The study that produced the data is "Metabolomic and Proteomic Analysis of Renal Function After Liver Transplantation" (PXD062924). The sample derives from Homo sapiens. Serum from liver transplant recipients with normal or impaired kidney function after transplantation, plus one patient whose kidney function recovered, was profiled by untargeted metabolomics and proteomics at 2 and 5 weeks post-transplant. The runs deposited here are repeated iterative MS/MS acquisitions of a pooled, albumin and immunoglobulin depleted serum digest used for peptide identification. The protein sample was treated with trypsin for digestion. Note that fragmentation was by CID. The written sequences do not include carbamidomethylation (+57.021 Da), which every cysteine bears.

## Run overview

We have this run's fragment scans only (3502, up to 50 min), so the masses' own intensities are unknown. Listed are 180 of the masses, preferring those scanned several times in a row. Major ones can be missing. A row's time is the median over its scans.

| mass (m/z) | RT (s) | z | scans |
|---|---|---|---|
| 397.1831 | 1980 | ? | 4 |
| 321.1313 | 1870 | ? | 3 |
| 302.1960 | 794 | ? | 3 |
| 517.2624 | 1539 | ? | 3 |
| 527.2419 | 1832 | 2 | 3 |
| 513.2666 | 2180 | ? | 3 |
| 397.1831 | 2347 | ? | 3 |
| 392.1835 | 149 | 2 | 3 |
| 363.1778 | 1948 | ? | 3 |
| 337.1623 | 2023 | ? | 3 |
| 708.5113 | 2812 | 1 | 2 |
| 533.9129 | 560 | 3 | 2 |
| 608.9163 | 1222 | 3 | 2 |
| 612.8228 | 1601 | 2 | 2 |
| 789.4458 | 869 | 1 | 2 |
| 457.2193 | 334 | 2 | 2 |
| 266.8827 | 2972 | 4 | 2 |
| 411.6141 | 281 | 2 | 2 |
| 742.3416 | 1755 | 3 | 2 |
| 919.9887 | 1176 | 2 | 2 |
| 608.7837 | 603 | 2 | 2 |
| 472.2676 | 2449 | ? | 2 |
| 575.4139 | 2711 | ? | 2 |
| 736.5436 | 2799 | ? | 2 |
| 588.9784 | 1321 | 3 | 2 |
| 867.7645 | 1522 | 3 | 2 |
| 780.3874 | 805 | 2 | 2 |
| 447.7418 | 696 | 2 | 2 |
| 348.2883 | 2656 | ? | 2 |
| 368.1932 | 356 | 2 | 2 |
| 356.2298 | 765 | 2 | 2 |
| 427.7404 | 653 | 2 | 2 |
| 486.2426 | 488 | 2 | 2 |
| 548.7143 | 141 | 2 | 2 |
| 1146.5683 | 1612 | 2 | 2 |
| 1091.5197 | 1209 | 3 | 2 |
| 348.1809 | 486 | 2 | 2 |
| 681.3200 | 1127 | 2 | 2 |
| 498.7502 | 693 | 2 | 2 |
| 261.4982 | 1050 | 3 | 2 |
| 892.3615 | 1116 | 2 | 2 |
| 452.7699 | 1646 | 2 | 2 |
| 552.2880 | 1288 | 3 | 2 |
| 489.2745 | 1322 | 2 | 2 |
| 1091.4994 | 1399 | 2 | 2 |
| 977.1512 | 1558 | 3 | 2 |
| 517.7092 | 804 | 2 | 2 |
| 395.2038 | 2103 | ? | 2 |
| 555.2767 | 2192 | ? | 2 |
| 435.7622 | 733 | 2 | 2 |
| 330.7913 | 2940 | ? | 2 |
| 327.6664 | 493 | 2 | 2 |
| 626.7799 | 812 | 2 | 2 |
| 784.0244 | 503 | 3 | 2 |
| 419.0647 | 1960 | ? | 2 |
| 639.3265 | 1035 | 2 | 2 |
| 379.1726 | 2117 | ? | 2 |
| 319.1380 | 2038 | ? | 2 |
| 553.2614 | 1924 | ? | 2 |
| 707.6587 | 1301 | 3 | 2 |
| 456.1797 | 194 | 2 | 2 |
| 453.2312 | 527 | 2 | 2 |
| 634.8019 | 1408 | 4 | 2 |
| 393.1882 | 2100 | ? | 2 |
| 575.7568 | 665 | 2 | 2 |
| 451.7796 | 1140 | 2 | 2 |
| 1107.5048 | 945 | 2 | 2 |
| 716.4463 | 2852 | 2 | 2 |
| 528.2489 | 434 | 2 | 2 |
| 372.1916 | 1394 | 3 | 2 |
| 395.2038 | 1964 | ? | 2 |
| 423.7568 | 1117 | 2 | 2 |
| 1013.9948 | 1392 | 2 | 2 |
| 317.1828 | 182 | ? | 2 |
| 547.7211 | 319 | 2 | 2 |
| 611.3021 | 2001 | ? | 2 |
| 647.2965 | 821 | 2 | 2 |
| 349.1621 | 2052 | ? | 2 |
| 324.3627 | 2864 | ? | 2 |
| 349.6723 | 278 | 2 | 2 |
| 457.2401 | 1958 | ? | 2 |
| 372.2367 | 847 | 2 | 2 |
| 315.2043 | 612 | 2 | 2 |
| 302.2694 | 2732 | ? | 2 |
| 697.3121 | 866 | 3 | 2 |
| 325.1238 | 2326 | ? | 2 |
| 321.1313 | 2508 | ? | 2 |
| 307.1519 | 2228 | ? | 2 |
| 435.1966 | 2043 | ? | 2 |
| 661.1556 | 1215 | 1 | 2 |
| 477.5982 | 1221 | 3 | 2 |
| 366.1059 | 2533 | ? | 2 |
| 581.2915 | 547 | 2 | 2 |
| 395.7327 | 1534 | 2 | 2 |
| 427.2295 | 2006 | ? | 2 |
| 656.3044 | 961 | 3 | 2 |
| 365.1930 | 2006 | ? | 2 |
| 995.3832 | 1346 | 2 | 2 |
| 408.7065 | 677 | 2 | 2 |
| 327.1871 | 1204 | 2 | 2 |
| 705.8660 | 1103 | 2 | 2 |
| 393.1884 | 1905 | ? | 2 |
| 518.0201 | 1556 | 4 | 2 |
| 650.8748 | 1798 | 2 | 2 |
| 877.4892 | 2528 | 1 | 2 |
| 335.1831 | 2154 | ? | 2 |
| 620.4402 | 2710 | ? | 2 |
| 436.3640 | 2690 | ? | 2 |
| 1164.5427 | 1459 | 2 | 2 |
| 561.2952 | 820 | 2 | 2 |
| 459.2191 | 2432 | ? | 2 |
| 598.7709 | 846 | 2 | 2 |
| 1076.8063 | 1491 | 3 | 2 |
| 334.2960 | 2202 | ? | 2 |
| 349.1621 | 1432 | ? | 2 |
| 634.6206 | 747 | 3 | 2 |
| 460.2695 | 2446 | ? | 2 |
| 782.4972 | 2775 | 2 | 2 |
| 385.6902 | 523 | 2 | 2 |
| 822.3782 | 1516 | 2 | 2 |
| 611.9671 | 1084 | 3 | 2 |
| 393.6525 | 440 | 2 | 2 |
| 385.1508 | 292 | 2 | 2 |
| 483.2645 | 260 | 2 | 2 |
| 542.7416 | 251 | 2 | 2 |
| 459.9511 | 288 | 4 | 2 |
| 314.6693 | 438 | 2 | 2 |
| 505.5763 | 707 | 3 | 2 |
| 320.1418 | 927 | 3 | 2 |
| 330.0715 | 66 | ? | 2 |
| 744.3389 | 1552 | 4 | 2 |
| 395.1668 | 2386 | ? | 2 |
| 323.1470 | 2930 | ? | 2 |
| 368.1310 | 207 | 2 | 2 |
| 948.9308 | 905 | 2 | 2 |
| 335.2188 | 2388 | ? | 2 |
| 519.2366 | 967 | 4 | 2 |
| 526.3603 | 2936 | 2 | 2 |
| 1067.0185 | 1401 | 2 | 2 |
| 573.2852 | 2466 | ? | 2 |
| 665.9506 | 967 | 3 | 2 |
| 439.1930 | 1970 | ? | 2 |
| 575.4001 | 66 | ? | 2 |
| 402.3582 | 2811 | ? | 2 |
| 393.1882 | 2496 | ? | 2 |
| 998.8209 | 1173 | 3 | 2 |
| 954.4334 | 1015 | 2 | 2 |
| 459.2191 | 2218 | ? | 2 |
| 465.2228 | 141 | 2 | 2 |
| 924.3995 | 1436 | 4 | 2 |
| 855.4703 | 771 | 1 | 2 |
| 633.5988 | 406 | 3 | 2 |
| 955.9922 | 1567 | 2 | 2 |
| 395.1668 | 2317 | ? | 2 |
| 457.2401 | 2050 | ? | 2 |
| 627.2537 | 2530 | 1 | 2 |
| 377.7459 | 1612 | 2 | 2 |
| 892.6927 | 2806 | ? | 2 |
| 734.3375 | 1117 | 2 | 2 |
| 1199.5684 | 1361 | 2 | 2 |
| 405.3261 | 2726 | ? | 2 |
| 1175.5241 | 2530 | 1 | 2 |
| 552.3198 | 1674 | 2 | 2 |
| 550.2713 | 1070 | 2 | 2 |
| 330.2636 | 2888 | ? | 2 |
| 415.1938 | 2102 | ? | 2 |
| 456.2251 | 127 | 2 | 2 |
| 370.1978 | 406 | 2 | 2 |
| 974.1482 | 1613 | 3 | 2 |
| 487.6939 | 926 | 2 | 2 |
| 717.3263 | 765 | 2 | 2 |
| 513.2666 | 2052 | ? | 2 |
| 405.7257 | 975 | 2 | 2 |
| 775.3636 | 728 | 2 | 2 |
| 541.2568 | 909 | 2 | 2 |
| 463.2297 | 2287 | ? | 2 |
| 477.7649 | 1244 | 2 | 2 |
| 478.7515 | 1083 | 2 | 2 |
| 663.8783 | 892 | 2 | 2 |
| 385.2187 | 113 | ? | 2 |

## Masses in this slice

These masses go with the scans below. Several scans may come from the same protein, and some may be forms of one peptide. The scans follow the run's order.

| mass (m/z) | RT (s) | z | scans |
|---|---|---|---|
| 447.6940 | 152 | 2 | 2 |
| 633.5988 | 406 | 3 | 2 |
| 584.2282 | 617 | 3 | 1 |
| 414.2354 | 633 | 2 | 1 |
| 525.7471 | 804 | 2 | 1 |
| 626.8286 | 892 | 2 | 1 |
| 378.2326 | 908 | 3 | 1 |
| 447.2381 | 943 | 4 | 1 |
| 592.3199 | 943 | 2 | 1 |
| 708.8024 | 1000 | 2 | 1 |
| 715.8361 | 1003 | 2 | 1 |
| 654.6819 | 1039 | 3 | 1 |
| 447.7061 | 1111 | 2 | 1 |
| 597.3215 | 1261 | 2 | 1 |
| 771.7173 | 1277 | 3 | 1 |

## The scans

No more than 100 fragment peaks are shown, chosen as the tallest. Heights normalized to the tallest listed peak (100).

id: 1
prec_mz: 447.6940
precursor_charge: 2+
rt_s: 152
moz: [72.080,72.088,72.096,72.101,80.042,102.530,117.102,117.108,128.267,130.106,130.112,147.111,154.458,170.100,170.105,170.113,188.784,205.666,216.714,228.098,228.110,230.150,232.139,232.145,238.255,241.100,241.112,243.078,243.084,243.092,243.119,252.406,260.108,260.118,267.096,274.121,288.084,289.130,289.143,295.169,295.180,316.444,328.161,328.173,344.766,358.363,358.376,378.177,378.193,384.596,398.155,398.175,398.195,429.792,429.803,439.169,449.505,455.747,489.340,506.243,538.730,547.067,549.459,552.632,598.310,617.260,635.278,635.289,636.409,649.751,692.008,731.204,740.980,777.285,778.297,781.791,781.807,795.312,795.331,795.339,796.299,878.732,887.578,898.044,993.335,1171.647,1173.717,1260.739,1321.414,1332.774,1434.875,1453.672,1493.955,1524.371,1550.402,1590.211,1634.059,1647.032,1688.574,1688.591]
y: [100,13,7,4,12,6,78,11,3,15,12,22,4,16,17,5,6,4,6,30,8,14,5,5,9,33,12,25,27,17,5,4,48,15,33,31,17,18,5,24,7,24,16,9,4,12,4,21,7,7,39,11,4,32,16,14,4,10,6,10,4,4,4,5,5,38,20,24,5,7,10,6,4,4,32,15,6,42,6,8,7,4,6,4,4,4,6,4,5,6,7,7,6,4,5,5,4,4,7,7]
Possible peptides:
  VCEGAACK (prob. 95%)
From: Complement C5 (C5, P01031)
Fragment matches: 72.080 -> imm(V), 147.111 -> y1, 260.108 -> b2, 289.130 -> y2-H2O, 378.177 -> y3, 398.155 -> y7(2+), 506.243 -> y5, 617.260 -> y6-H2O, 635.278 -> y6, 777.285 -> y7-H2O, 778.297 -> y7-NH3, 795.312 -> y7

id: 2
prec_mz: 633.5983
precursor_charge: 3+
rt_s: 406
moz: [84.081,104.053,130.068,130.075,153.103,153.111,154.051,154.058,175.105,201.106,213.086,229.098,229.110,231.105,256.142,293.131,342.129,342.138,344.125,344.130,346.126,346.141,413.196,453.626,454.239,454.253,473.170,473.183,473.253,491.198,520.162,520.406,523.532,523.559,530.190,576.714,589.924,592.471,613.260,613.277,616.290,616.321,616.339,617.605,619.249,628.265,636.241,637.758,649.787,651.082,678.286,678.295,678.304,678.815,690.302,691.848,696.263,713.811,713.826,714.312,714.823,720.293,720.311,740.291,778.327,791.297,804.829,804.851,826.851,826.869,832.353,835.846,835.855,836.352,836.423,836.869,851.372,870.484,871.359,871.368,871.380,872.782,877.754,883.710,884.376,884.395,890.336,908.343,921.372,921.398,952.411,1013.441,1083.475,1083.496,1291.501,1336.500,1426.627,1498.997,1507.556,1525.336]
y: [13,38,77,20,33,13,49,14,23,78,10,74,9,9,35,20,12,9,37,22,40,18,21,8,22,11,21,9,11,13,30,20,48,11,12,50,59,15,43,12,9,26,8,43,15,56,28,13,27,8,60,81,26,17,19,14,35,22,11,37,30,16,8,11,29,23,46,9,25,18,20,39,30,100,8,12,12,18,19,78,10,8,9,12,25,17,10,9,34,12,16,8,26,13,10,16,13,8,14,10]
Possible peptides:
  (+26.02)-MADEAGSEADHEGTHSTK (prob. 35%)
  another sequence or form (prob. 65%)
From: Fibrinogen alpha chain (FGA, P02671), if the peptide is right
Fragment matches: 84.081 -> imm(K-NH3), 104.053 -> imm(M), 130.068 -> a1, 201.106 -> a2, 229.098 -> b2, 344.130 -> b3, 454.239 -> y4-H2O, 473.170 -> b4, 649.787 -> y12(2+), 678.295 -> y13(2+), 713.811 -> y14(2+), 714.312 -> y14(2+) iso1, 778.327 -> y15(2+), 826.851 -> y16-H2O(2+), 835.846 -> y16(2+), 871.368 -> y17(2+), 1426.627 -> y14

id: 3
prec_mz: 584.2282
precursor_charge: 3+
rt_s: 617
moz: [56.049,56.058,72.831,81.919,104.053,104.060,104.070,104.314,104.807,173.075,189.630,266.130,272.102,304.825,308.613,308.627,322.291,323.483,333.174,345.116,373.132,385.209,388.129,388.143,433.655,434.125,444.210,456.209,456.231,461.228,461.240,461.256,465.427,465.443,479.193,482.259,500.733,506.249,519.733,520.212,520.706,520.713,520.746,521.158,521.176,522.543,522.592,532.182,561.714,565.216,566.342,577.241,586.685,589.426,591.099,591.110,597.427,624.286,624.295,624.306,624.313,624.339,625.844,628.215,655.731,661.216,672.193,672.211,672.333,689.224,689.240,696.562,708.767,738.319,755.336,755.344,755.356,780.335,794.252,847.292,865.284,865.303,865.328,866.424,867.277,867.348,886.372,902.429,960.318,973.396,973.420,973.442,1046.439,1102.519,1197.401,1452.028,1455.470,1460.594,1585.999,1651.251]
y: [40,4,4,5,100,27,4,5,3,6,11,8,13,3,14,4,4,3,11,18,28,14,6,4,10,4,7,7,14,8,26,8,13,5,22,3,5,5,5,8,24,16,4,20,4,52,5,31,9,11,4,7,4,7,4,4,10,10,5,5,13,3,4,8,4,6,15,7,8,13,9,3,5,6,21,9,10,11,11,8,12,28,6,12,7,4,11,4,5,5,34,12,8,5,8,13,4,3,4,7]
Possible peptides:
  ADGESCSASMMYQEGK (prob. 90%)
From: Antithrombin-III (SERPINC1, P01008)
Fragment matches: 104.053 -> imm(M), 333.174 -> y3, 373.132 -> b4, 444.210 -> y4-NH3, 461.240 -> y4, 624.295 -> y5, 689.224 -> b7-H2O, 738.319 -> y6-NH3, 755.336 -> y6, 847.292 -> b9-H2O, 865.303 -> b9, 886.372 -> y7, 973.420 -> y8

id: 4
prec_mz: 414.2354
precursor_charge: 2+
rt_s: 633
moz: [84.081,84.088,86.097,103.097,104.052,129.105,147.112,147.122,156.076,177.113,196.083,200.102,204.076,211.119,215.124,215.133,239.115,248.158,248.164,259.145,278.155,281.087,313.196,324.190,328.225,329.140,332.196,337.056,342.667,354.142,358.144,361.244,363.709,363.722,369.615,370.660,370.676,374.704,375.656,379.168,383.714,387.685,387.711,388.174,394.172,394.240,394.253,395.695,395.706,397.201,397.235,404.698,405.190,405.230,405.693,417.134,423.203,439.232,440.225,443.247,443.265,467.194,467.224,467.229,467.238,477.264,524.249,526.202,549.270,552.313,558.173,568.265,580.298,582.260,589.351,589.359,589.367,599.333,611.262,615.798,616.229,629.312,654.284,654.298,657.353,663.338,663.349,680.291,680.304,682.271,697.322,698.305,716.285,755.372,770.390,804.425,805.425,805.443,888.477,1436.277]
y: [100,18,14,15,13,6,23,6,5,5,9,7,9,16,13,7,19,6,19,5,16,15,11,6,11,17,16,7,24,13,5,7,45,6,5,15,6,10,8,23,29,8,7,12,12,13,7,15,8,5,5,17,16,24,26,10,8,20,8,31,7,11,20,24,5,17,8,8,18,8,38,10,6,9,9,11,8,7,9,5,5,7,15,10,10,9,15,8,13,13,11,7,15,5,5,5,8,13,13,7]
Possible peptides:
  THDIITK (prob. 98%)
From: Alpha-1-antitrypsin (SERPINA1, P01009)
Fragment matches: 84.081 -> imm(K-NH3), 86.097 -> imm(L/I), 147.112 -> y1, 211.119 -> a2, 239.115 -> b2, 248.158 -> y2, 354.142 -> b3, 361.244 -> y3, 363.709 -> y6(2+), 405.230 -> p-H2O(2+), 439.232 -> a4, 467.224 -> b4, 552.313 -> a5, 580.298 -> b5, 589.359 -> y5, 663.349 -> b6-H2O

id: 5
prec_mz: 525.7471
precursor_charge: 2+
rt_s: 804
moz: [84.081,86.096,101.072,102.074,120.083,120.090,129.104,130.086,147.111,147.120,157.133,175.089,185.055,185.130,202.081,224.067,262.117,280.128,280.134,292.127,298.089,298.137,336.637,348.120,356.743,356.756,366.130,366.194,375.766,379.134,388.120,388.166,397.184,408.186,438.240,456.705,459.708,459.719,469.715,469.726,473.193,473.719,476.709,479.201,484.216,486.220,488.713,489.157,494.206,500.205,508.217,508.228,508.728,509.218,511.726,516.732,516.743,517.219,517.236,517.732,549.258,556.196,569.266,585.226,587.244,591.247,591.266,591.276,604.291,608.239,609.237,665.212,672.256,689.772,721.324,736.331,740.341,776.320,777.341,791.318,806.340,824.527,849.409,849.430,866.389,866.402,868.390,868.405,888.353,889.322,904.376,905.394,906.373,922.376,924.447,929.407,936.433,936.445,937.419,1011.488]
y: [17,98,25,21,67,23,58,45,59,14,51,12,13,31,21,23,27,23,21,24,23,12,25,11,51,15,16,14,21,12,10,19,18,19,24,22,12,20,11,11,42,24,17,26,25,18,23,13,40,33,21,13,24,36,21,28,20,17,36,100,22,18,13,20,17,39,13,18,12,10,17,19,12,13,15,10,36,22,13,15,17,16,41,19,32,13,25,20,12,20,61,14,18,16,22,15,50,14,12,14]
Possible peptides:
  NSLFEYQK + a sodium ion in place of a proton (+21.982 Da) (site open) (prob. 90%)
From: Fibrinogen alpha chain (FGA, P02671)
Fragment matches: 84.081 -> imm(K-NH3), 86.096 -> imm(L/I), 101.072 -> imm(Q), 120.083 -> imm(F), 130.086 -> y1-NH3, 147.111 -> y1, 185.055 -> b2-NH3, 202.081 -> b2, 298.137 -> b3-NH3, 438.240 -> y3, 459.719 -> y7-H2O(2+), 516.743 -> p-H2O(2+), 517.236 -> p-NH3(2+), 736.331 -> y5, 776.320 -> b6, 849.409 -> y6, 904.376 -> b7, 936.445 -> y7

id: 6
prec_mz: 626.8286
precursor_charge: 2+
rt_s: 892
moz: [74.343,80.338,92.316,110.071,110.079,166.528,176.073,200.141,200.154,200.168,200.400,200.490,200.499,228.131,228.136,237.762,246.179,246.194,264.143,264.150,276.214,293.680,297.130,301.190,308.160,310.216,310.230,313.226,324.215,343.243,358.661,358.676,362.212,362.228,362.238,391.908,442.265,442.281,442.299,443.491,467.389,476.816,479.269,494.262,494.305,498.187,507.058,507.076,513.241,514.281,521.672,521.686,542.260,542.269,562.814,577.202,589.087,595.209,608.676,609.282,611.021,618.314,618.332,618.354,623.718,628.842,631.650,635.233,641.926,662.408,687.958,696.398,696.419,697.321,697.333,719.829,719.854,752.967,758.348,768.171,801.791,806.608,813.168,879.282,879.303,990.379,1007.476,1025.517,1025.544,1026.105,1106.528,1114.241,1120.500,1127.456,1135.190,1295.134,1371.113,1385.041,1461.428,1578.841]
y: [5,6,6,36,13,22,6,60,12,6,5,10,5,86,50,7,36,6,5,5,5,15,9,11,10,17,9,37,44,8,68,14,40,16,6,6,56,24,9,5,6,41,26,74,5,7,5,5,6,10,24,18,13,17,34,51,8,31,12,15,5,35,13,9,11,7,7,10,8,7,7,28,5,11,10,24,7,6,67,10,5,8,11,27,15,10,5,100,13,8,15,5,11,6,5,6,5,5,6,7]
Possible peptides: no confident match

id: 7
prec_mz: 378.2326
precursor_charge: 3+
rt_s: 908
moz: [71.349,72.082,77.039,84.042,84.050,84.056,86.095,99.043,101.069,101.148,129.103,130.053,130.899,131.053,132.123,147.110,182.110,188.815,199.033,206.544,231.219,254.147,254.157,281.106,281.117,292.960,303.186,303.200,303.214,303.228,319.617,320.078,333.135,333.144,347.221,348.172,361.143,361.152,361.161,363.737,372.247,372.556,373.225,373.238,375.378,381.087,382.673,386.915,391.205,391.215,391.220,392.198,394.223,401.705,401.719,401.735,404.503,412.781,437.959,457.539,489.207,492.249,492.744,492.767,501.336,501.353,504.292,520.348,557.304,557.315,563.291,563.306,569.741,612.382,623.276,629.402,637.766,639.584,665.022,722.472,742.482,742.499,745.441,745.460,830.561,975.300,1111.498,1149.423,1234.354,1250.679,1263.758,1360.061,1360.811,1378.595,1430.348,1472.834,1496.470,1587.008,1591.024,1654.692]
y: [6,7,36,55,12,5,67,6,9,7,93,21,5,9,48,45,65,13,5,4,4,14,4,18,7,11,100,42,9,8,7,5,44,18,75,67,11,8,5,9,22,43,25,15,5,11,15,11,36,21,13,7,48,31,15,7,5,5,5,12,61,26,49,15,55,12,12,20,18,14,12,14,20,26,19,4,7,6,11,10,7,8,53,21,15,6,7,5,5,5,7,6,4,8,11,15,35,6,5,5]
Possible peptides:
  (+26.02)-VQHIQLLQK (prob. 45%)
  another sequence or form (prob. 55%)
From: Fibrinogen alpha chain (FGA, P02671), if the peptide is right
Fragment matches: 72.082 -> imm(V), 86.095 -> imm(L/I), 129.103 -> y1-H2O, 254.147 -> b2, 372.556 -> p-NH3(3+), 373.225 -> b6(2+), 391.205 -> b3, 501.336 -> y4, 504.292 -> b4, 612.382 -> y5-NH3, 629.402 -> y5, 742.482 -> y6, 745.441 -> b6

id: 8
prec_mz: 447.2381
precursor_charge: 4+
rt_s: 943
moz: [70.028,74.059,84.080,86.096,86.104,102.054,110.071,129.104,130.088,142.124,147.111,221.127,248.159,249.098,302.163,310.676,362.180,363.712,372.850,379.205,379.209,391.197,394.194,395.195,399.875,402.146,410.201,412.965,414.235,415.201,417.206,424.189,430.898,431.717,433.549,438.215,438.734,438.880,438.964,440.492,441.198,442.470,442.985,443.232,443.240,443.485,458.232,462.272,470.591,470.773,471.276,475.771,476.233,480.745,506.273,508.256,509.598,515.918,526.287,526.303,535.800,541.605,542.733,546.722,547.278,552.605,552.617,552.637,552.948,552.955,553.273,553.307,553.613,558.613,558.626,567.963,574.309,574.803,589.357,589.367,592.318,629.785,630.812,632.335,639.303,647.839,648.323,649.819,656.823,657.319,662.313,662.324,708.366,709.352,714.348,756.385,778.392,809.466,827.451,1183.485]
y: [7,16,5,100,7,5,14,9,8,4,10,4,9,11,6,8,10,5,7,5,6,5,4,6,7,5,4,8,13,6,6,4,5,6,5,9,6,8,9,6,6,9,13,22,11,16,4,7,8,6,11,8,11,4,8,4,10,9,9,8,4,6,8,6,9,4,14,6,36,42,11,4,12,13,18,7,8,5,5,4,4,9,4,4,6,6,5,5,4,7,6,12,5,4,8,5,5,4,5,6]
Compared with scan 4, the neutral mass is about 958.47 Da heavier. Shared peaks include scan 4's y1, y2, y5 and y6(2+).
Possible peptides:
  LQHLE(-18.01)NELTHDIITK (prob. 80%)
  LQHLENE(-18.01)LTHDIITK (prob. 10%)
Localization is not certain.
From: Alpha-1-antitrypsin (SERPINA1, P01009)
Fragment matches (best match): 74.059 -> y1(2+), 84.080 -> imm(K-NH3), 86.096 -> imm(L/I), 102.054 -> imm(E), 110.071 -> imm(H), 130.088 -> y1-NH3, 147.111 -> y1, 248.159 -> y2, 302.163 -> b5(2+), 362.180 -> b3-NH3, 363.712 -> y6(2+), 379.209 -> b3, 399.875 -> b10(3+), 414.235 -> y7(2+), 415.201 -> b7-NH3(2+), 438.215 -> b11(3+), 442.985 -> p-NH3(4+), 443.232 -> p-NH3(4+) iso1, 443.240 -> p-NH3(4+) iso1, 443.485 -> p-NH3(4+) iso2, 462.272 -> y8-NH3(2+), 470.773 -> y8(2+), 526.287 -> y9-H2O(2+), 547.278 -> b14(3+), 589.357 -> y5, 592.318 -> y10(2+), 647.839 -> y11(2+), 656.823 -> b11(2+), 657.319 -> b11(2+) iso1, 809.466 -> y7-H2O, 827.451 -> y7

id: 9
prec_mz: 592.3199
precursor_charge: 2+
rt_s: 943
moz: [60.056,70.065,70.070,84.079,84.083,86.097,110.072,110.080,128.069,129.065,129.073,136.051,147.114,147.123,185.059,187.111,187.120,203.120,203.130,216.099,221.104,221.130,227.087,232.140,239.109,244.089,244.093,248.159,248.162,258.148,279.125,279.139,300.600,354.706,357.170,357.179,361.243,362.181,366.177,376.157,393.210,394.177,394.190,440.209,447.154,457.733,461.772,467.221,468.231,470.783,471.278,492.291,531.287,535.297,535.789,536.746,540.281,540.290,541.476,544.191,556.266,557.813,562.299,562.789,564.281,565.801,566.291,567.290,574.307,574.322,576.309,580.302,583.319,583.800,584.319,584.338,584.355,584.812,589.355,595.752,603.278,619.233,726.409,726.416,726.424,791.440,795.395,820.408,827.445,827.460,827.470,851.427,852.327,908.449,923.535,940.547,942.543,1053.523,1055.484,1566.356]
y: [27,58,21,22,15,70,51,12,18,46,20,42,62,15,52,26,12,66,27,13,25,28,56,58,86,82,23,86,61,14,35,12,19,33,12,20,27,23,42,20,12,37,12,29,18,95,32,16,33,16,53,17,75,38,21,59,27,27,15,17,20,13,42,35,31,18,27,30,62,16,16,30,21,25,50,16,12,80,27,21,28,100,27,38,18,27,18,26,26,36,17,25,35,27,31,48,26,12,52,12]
Compared with scan 4, the neutral mass is about 356.17 Da heavier. The peaks in common include scan 4's y1, y2, y3 and y5.
Possible peptides:
  NELTHDIITK (prob. 99%)
From: Alpha-1-antitrypsin (SERPINA1, P01009)
Fragment matches: 86.097 -> imm(L/I), 110.072 -> imm(H), 147.114 -> y1, 216.099 -> a2, 244.093 -> b2, 248.162 -> y2, 354.706 -> y6-H2O(2+), 357.179 -> b3, 361.243 -> y3, 366.177 -> int. HDI, 440.209 -> b4-H2O, 461.772 -> y8-H2O(2+), 470.783 -> y8(2+), 535.297 -> y9(2+), 583.319 -> p-H2O(2+), 583.800 -> p-NH3(2+), 589.355 -> y5, 726.416 -> y6, 827.460 -> y7, 923.535 -> y8-NH3, 940.547 -> y8

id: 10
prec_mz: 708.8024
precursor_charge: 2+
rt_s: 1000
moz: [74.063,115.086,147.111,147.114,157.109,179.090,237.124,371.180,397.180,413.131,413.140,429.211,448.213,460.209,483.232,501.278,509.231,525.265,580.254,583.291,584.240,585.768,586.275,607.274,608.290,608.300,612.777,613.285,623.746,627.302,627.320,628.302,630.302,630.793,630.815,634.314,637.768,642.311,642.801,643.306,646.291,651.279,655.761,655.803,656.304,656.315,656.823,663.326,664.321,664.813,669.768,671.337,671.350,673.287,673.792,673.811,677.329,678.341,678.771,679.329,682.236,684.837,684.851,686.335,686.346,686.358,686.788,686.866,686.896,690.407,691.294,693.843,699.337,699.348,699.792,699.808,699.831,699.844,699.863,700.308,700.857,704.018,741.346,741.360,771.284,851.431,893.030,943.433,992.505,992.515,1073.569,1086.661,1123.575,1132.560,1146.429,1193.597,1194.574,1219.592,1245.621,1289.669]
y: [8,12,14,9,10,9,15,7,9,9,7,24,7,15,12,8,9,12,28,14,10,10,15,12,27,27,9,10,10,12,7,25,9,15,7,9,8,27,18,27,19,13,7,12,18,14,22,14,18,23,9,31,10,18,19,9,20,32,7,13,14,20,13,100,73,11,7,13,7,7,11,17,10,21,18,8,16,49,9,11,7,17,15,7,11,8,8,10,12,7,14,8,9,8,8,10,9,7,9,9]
Possible peptides: no peptide assigned

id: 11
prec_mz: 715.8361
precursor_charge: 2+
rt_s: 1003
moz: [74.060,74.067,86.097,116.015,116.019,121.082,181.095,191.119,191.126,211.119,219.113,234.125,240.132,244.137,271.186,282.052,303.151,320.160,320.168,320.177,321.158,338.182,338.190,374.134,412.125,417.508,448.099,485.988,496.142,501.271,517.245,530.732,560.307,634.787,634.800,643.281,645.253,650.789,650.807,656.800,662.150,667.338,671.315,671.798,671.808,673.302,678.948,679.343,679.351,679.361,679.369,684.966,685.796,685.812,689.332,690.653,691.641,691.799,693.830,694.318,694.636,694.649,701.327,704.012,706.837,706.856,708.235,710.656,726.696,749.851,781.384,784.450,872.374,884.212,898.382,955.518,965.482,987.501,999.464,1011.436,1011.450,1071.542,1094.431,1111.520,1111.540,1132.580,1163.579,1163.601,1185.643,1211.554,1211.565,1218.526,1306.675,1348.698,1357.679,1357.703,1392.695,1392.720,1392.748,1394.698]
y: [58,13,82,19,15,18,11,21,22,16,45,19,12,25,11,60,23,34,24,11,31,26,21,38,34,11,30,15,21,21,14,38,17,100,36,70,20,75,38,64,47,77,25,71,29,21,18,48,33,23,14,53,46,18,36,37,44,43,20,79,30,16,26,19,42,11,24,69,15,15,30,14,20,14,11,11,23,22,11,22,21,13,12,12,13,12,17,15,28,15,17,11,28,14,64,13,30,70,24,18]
Possible peptides: unidentified

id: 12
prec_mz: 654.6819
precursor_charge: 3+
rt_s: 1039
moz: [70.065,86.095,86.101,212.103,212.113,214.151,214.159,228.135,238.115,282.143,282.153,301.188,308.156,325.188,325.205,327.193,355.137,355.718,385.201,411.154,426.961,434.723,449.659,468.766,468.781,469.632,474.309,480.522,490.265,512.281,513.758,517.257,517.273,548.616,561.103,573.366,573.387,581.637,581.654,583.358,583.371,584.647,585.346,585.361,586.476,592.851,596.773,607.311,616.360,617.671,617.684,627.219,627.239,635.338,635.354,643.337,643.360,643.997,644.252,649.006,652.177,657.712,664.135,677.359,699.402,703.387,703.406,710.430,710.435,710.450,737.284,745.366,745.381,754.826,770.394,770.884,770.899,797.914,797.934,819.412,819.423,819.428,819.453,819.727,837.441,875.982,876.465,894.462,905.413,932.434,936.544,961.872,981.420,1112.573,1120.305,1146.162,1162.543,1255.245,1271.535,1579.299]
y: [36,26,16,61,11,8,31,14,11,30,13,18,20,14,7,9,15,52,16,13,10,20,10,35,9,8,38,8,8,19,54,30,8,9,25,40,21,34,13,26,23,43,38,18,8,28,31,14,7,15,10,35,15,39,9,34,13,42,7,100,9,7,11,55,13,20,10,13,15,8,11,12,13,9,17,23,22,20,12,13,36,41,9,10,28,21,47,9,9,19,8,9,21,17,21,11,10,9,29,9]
Possible peptides: no reliable match

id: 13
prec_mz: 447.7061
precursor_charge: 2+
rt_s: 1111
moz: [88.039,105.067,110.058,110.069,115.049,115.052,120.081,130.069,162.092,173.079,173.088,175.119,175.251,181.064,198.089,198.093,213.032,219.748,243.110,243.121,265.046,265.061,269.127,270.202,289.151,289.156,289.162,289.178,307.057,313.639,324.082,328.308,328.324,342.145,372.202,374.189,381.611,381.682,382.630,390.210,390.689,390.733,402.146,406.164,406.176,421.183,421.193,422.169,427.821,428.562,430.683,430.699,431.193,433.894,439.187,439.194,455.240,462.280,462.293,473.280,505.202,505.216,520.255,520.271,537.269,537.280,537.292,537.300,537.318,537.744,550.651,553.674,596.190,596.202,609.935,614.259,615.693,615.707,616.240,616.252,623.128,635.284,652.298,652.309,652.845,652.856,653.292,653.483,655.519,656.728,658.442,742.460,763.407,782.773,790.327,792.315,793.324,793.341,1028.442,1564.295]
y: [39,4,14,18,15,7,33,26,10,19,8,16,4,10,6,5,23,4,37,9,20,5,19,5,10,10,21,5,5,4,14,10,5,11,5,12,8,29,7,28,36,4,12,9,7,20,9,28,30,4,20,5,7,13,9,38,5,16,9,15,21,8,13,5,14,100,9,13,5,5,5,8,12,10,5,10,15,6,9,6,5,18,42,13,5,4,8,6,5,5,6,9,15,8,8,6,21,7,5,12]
Possible peptides:
  NQDFTNR (prob. 99%)
From: Fibrinogen alpha chain (FGA, P02671)
Fragment matches: 88.039 -> imm(D), 120.081 -> imm(F), 175.119 -> y1, 243.110 -> b2, 289.162 -> y2, 372.202 -> y3-H2O, 381.682 -> y6-H2O(2+), 390.210 -> y3, 390.689 -> y6(2+), 439.194 -> p-NH3(2+), 505.202 -> b4, 520.255 -> y4-NH3, 537.280 -> y4, 635.284 -> y5-NH3, 652.309 -> y5

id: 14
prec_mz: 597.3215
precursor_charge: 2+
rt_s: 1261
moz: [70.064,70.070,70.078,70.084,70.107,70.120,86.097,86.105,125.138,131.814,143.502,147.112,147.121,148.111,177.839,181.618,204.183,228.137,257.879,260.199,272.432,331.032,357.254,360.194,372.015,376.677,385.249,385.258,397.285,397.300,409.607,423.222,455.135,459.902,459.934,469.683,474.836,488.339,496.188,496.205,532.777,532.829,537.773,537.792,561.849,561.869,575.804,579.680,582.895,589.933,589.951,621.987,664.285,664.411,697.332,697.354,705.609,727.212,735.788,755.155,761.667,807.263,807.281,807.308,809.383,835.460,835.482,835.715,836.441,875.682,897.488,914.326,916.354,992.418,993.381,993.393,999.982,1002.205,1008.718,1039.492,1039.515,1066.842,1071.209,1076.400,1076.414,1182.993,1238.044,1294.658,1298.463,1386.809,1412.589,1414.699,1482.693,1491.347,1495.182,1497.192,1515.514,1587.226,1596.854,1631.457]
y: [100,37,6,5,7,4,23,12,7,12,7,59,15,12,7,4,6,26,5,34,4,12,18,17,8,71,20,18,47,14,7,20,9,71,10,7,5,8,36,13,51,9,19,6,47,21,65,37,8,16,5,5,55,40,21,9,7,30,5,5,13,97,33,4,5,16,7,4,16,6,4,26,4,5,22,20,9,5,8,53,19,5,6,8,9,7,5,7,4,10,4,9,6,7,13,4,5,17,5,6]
Possible peptides: no confident match

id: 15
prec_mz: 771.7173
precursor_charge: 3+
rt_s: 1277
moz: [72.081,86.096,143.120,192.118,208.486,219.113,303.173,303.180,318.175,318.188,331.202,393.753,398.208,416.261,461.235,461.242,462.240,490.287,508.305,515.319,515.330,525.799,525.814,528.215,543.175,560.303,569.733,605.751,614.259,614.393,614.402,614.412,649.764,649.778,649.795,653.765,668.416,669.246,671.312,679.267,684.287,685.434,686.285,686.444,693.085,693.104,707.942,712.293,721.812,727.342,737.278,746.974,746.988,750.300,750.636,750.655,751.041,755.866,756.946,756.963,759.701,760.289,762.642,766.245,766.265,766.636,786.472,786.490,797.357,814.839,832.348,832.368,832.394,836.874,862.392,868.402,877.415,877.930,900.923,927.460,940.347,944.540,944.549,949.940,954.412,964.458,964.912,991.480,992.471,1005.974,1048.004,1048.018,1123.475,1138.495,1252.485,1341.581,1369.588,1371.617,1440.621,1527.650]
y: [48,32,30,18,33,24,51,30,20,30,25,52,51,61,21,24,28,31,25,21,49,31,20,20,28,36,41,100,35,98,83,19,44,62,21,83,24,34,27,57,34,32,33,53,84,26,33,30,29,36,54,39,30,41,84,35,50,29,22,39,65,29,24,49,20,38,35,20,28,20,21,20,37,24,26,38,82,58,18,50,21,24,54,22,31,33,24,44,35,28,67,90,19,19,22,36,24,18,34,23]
Possible peptides:
  AFLEVNEEGSEAAASTAVVIAGR with a sodium ion in place of a proton (+21.982 Da) (unlocalised) (prob. 90%)
From: Antithrombin-III (SERPINC1, P01008)
Fragment matches: 72.081 -> imm(V), 86.096 -> imm(L/I), 219.113 -> b2, 303.180 -> y3, 393.753 -> y8(2+), 416.261 -> y4, 461.242 -> b4, 508.305 -> y11(2+), 515.330 -> y5, 560.303 -> b5, 614.402 -> y6, 668.416 -> y7-NH3, 685.434 -> y7, 755.866 -> y16(2+), 786.490 -> y8, 868.402 -> y18-H2O(2+), 877.415 -> y18(2+), 944.549 -> y10, 954.412 -> b8, 991.480 -> y20(2+), 1048.018 -> y21(2+), 1369.588 -> b13, 1440.621 -> b14, 1527.650 -> b15

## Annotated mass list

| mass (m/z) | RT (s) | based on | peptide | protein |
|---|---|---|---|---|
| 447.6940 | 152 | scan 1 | VCEGAACK | C5 |
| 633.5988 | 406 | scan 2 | (+26.02)-MADEAGSEADHEGTHSTK (only a guess) | FGA, if the peptide is right |
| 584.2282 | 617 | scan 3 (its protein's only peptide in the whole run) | ADGESCSASMMYQEGK | SERPINC1 (rests on one peptide) |
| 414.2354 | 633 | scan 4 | THDIITK | SERPINA1 |
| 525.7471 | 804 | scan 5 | NSLFEYQK with a sodium ion in place of a proton (+21.982 Da) (unlocalised) | FGA |
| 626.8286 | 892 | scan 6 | no label | - |
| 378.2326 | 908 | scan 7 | (+26.02)-VQHIQLLQK (only a guess) | FGA, if the peptide is right |
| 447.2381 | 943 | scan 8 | LQHLE(-18.01)NELTHDIITK (site uncertain) | SERPINA1 |
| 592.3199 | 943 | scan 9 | NELTHDIITK | SERPINA1 |
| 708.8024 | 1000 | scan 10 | no label | - |
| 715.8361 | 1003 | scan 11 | no label | - |
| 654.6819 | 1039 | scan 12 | no label | - |
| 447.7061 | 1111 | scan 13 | NQDFTNR | FGA |
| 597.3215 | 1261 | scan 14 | no label | - |
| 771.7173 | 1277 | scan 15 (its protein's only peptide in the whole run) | AFLEVNEEGSEAAASTAVVIAGR with a sodium ion in place of a proton (+21.982 Da) (unlocalised) | SERPINC1 (rests on one peptide) |

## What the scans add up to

- Scans 3 and 15: 2 peptides of Antithrombin-III (SERPINC1, P01008). These scans cover residues 274-289 and 403-425 of its 464 residues.
- Scans 4, 8 and 9: 3 peptides of Alpha-1-antitrypsin (SERPINA1, P01009). These scans cover residues 284-298 of its 418 residues.
- Scans 5 and 13: 2 peptides of Fibrinogen alpha chain (FGA, P02671). These scans cover residues 78-84 and 90-97 of its 866 residues. Scans 2 and 7 may belong here too.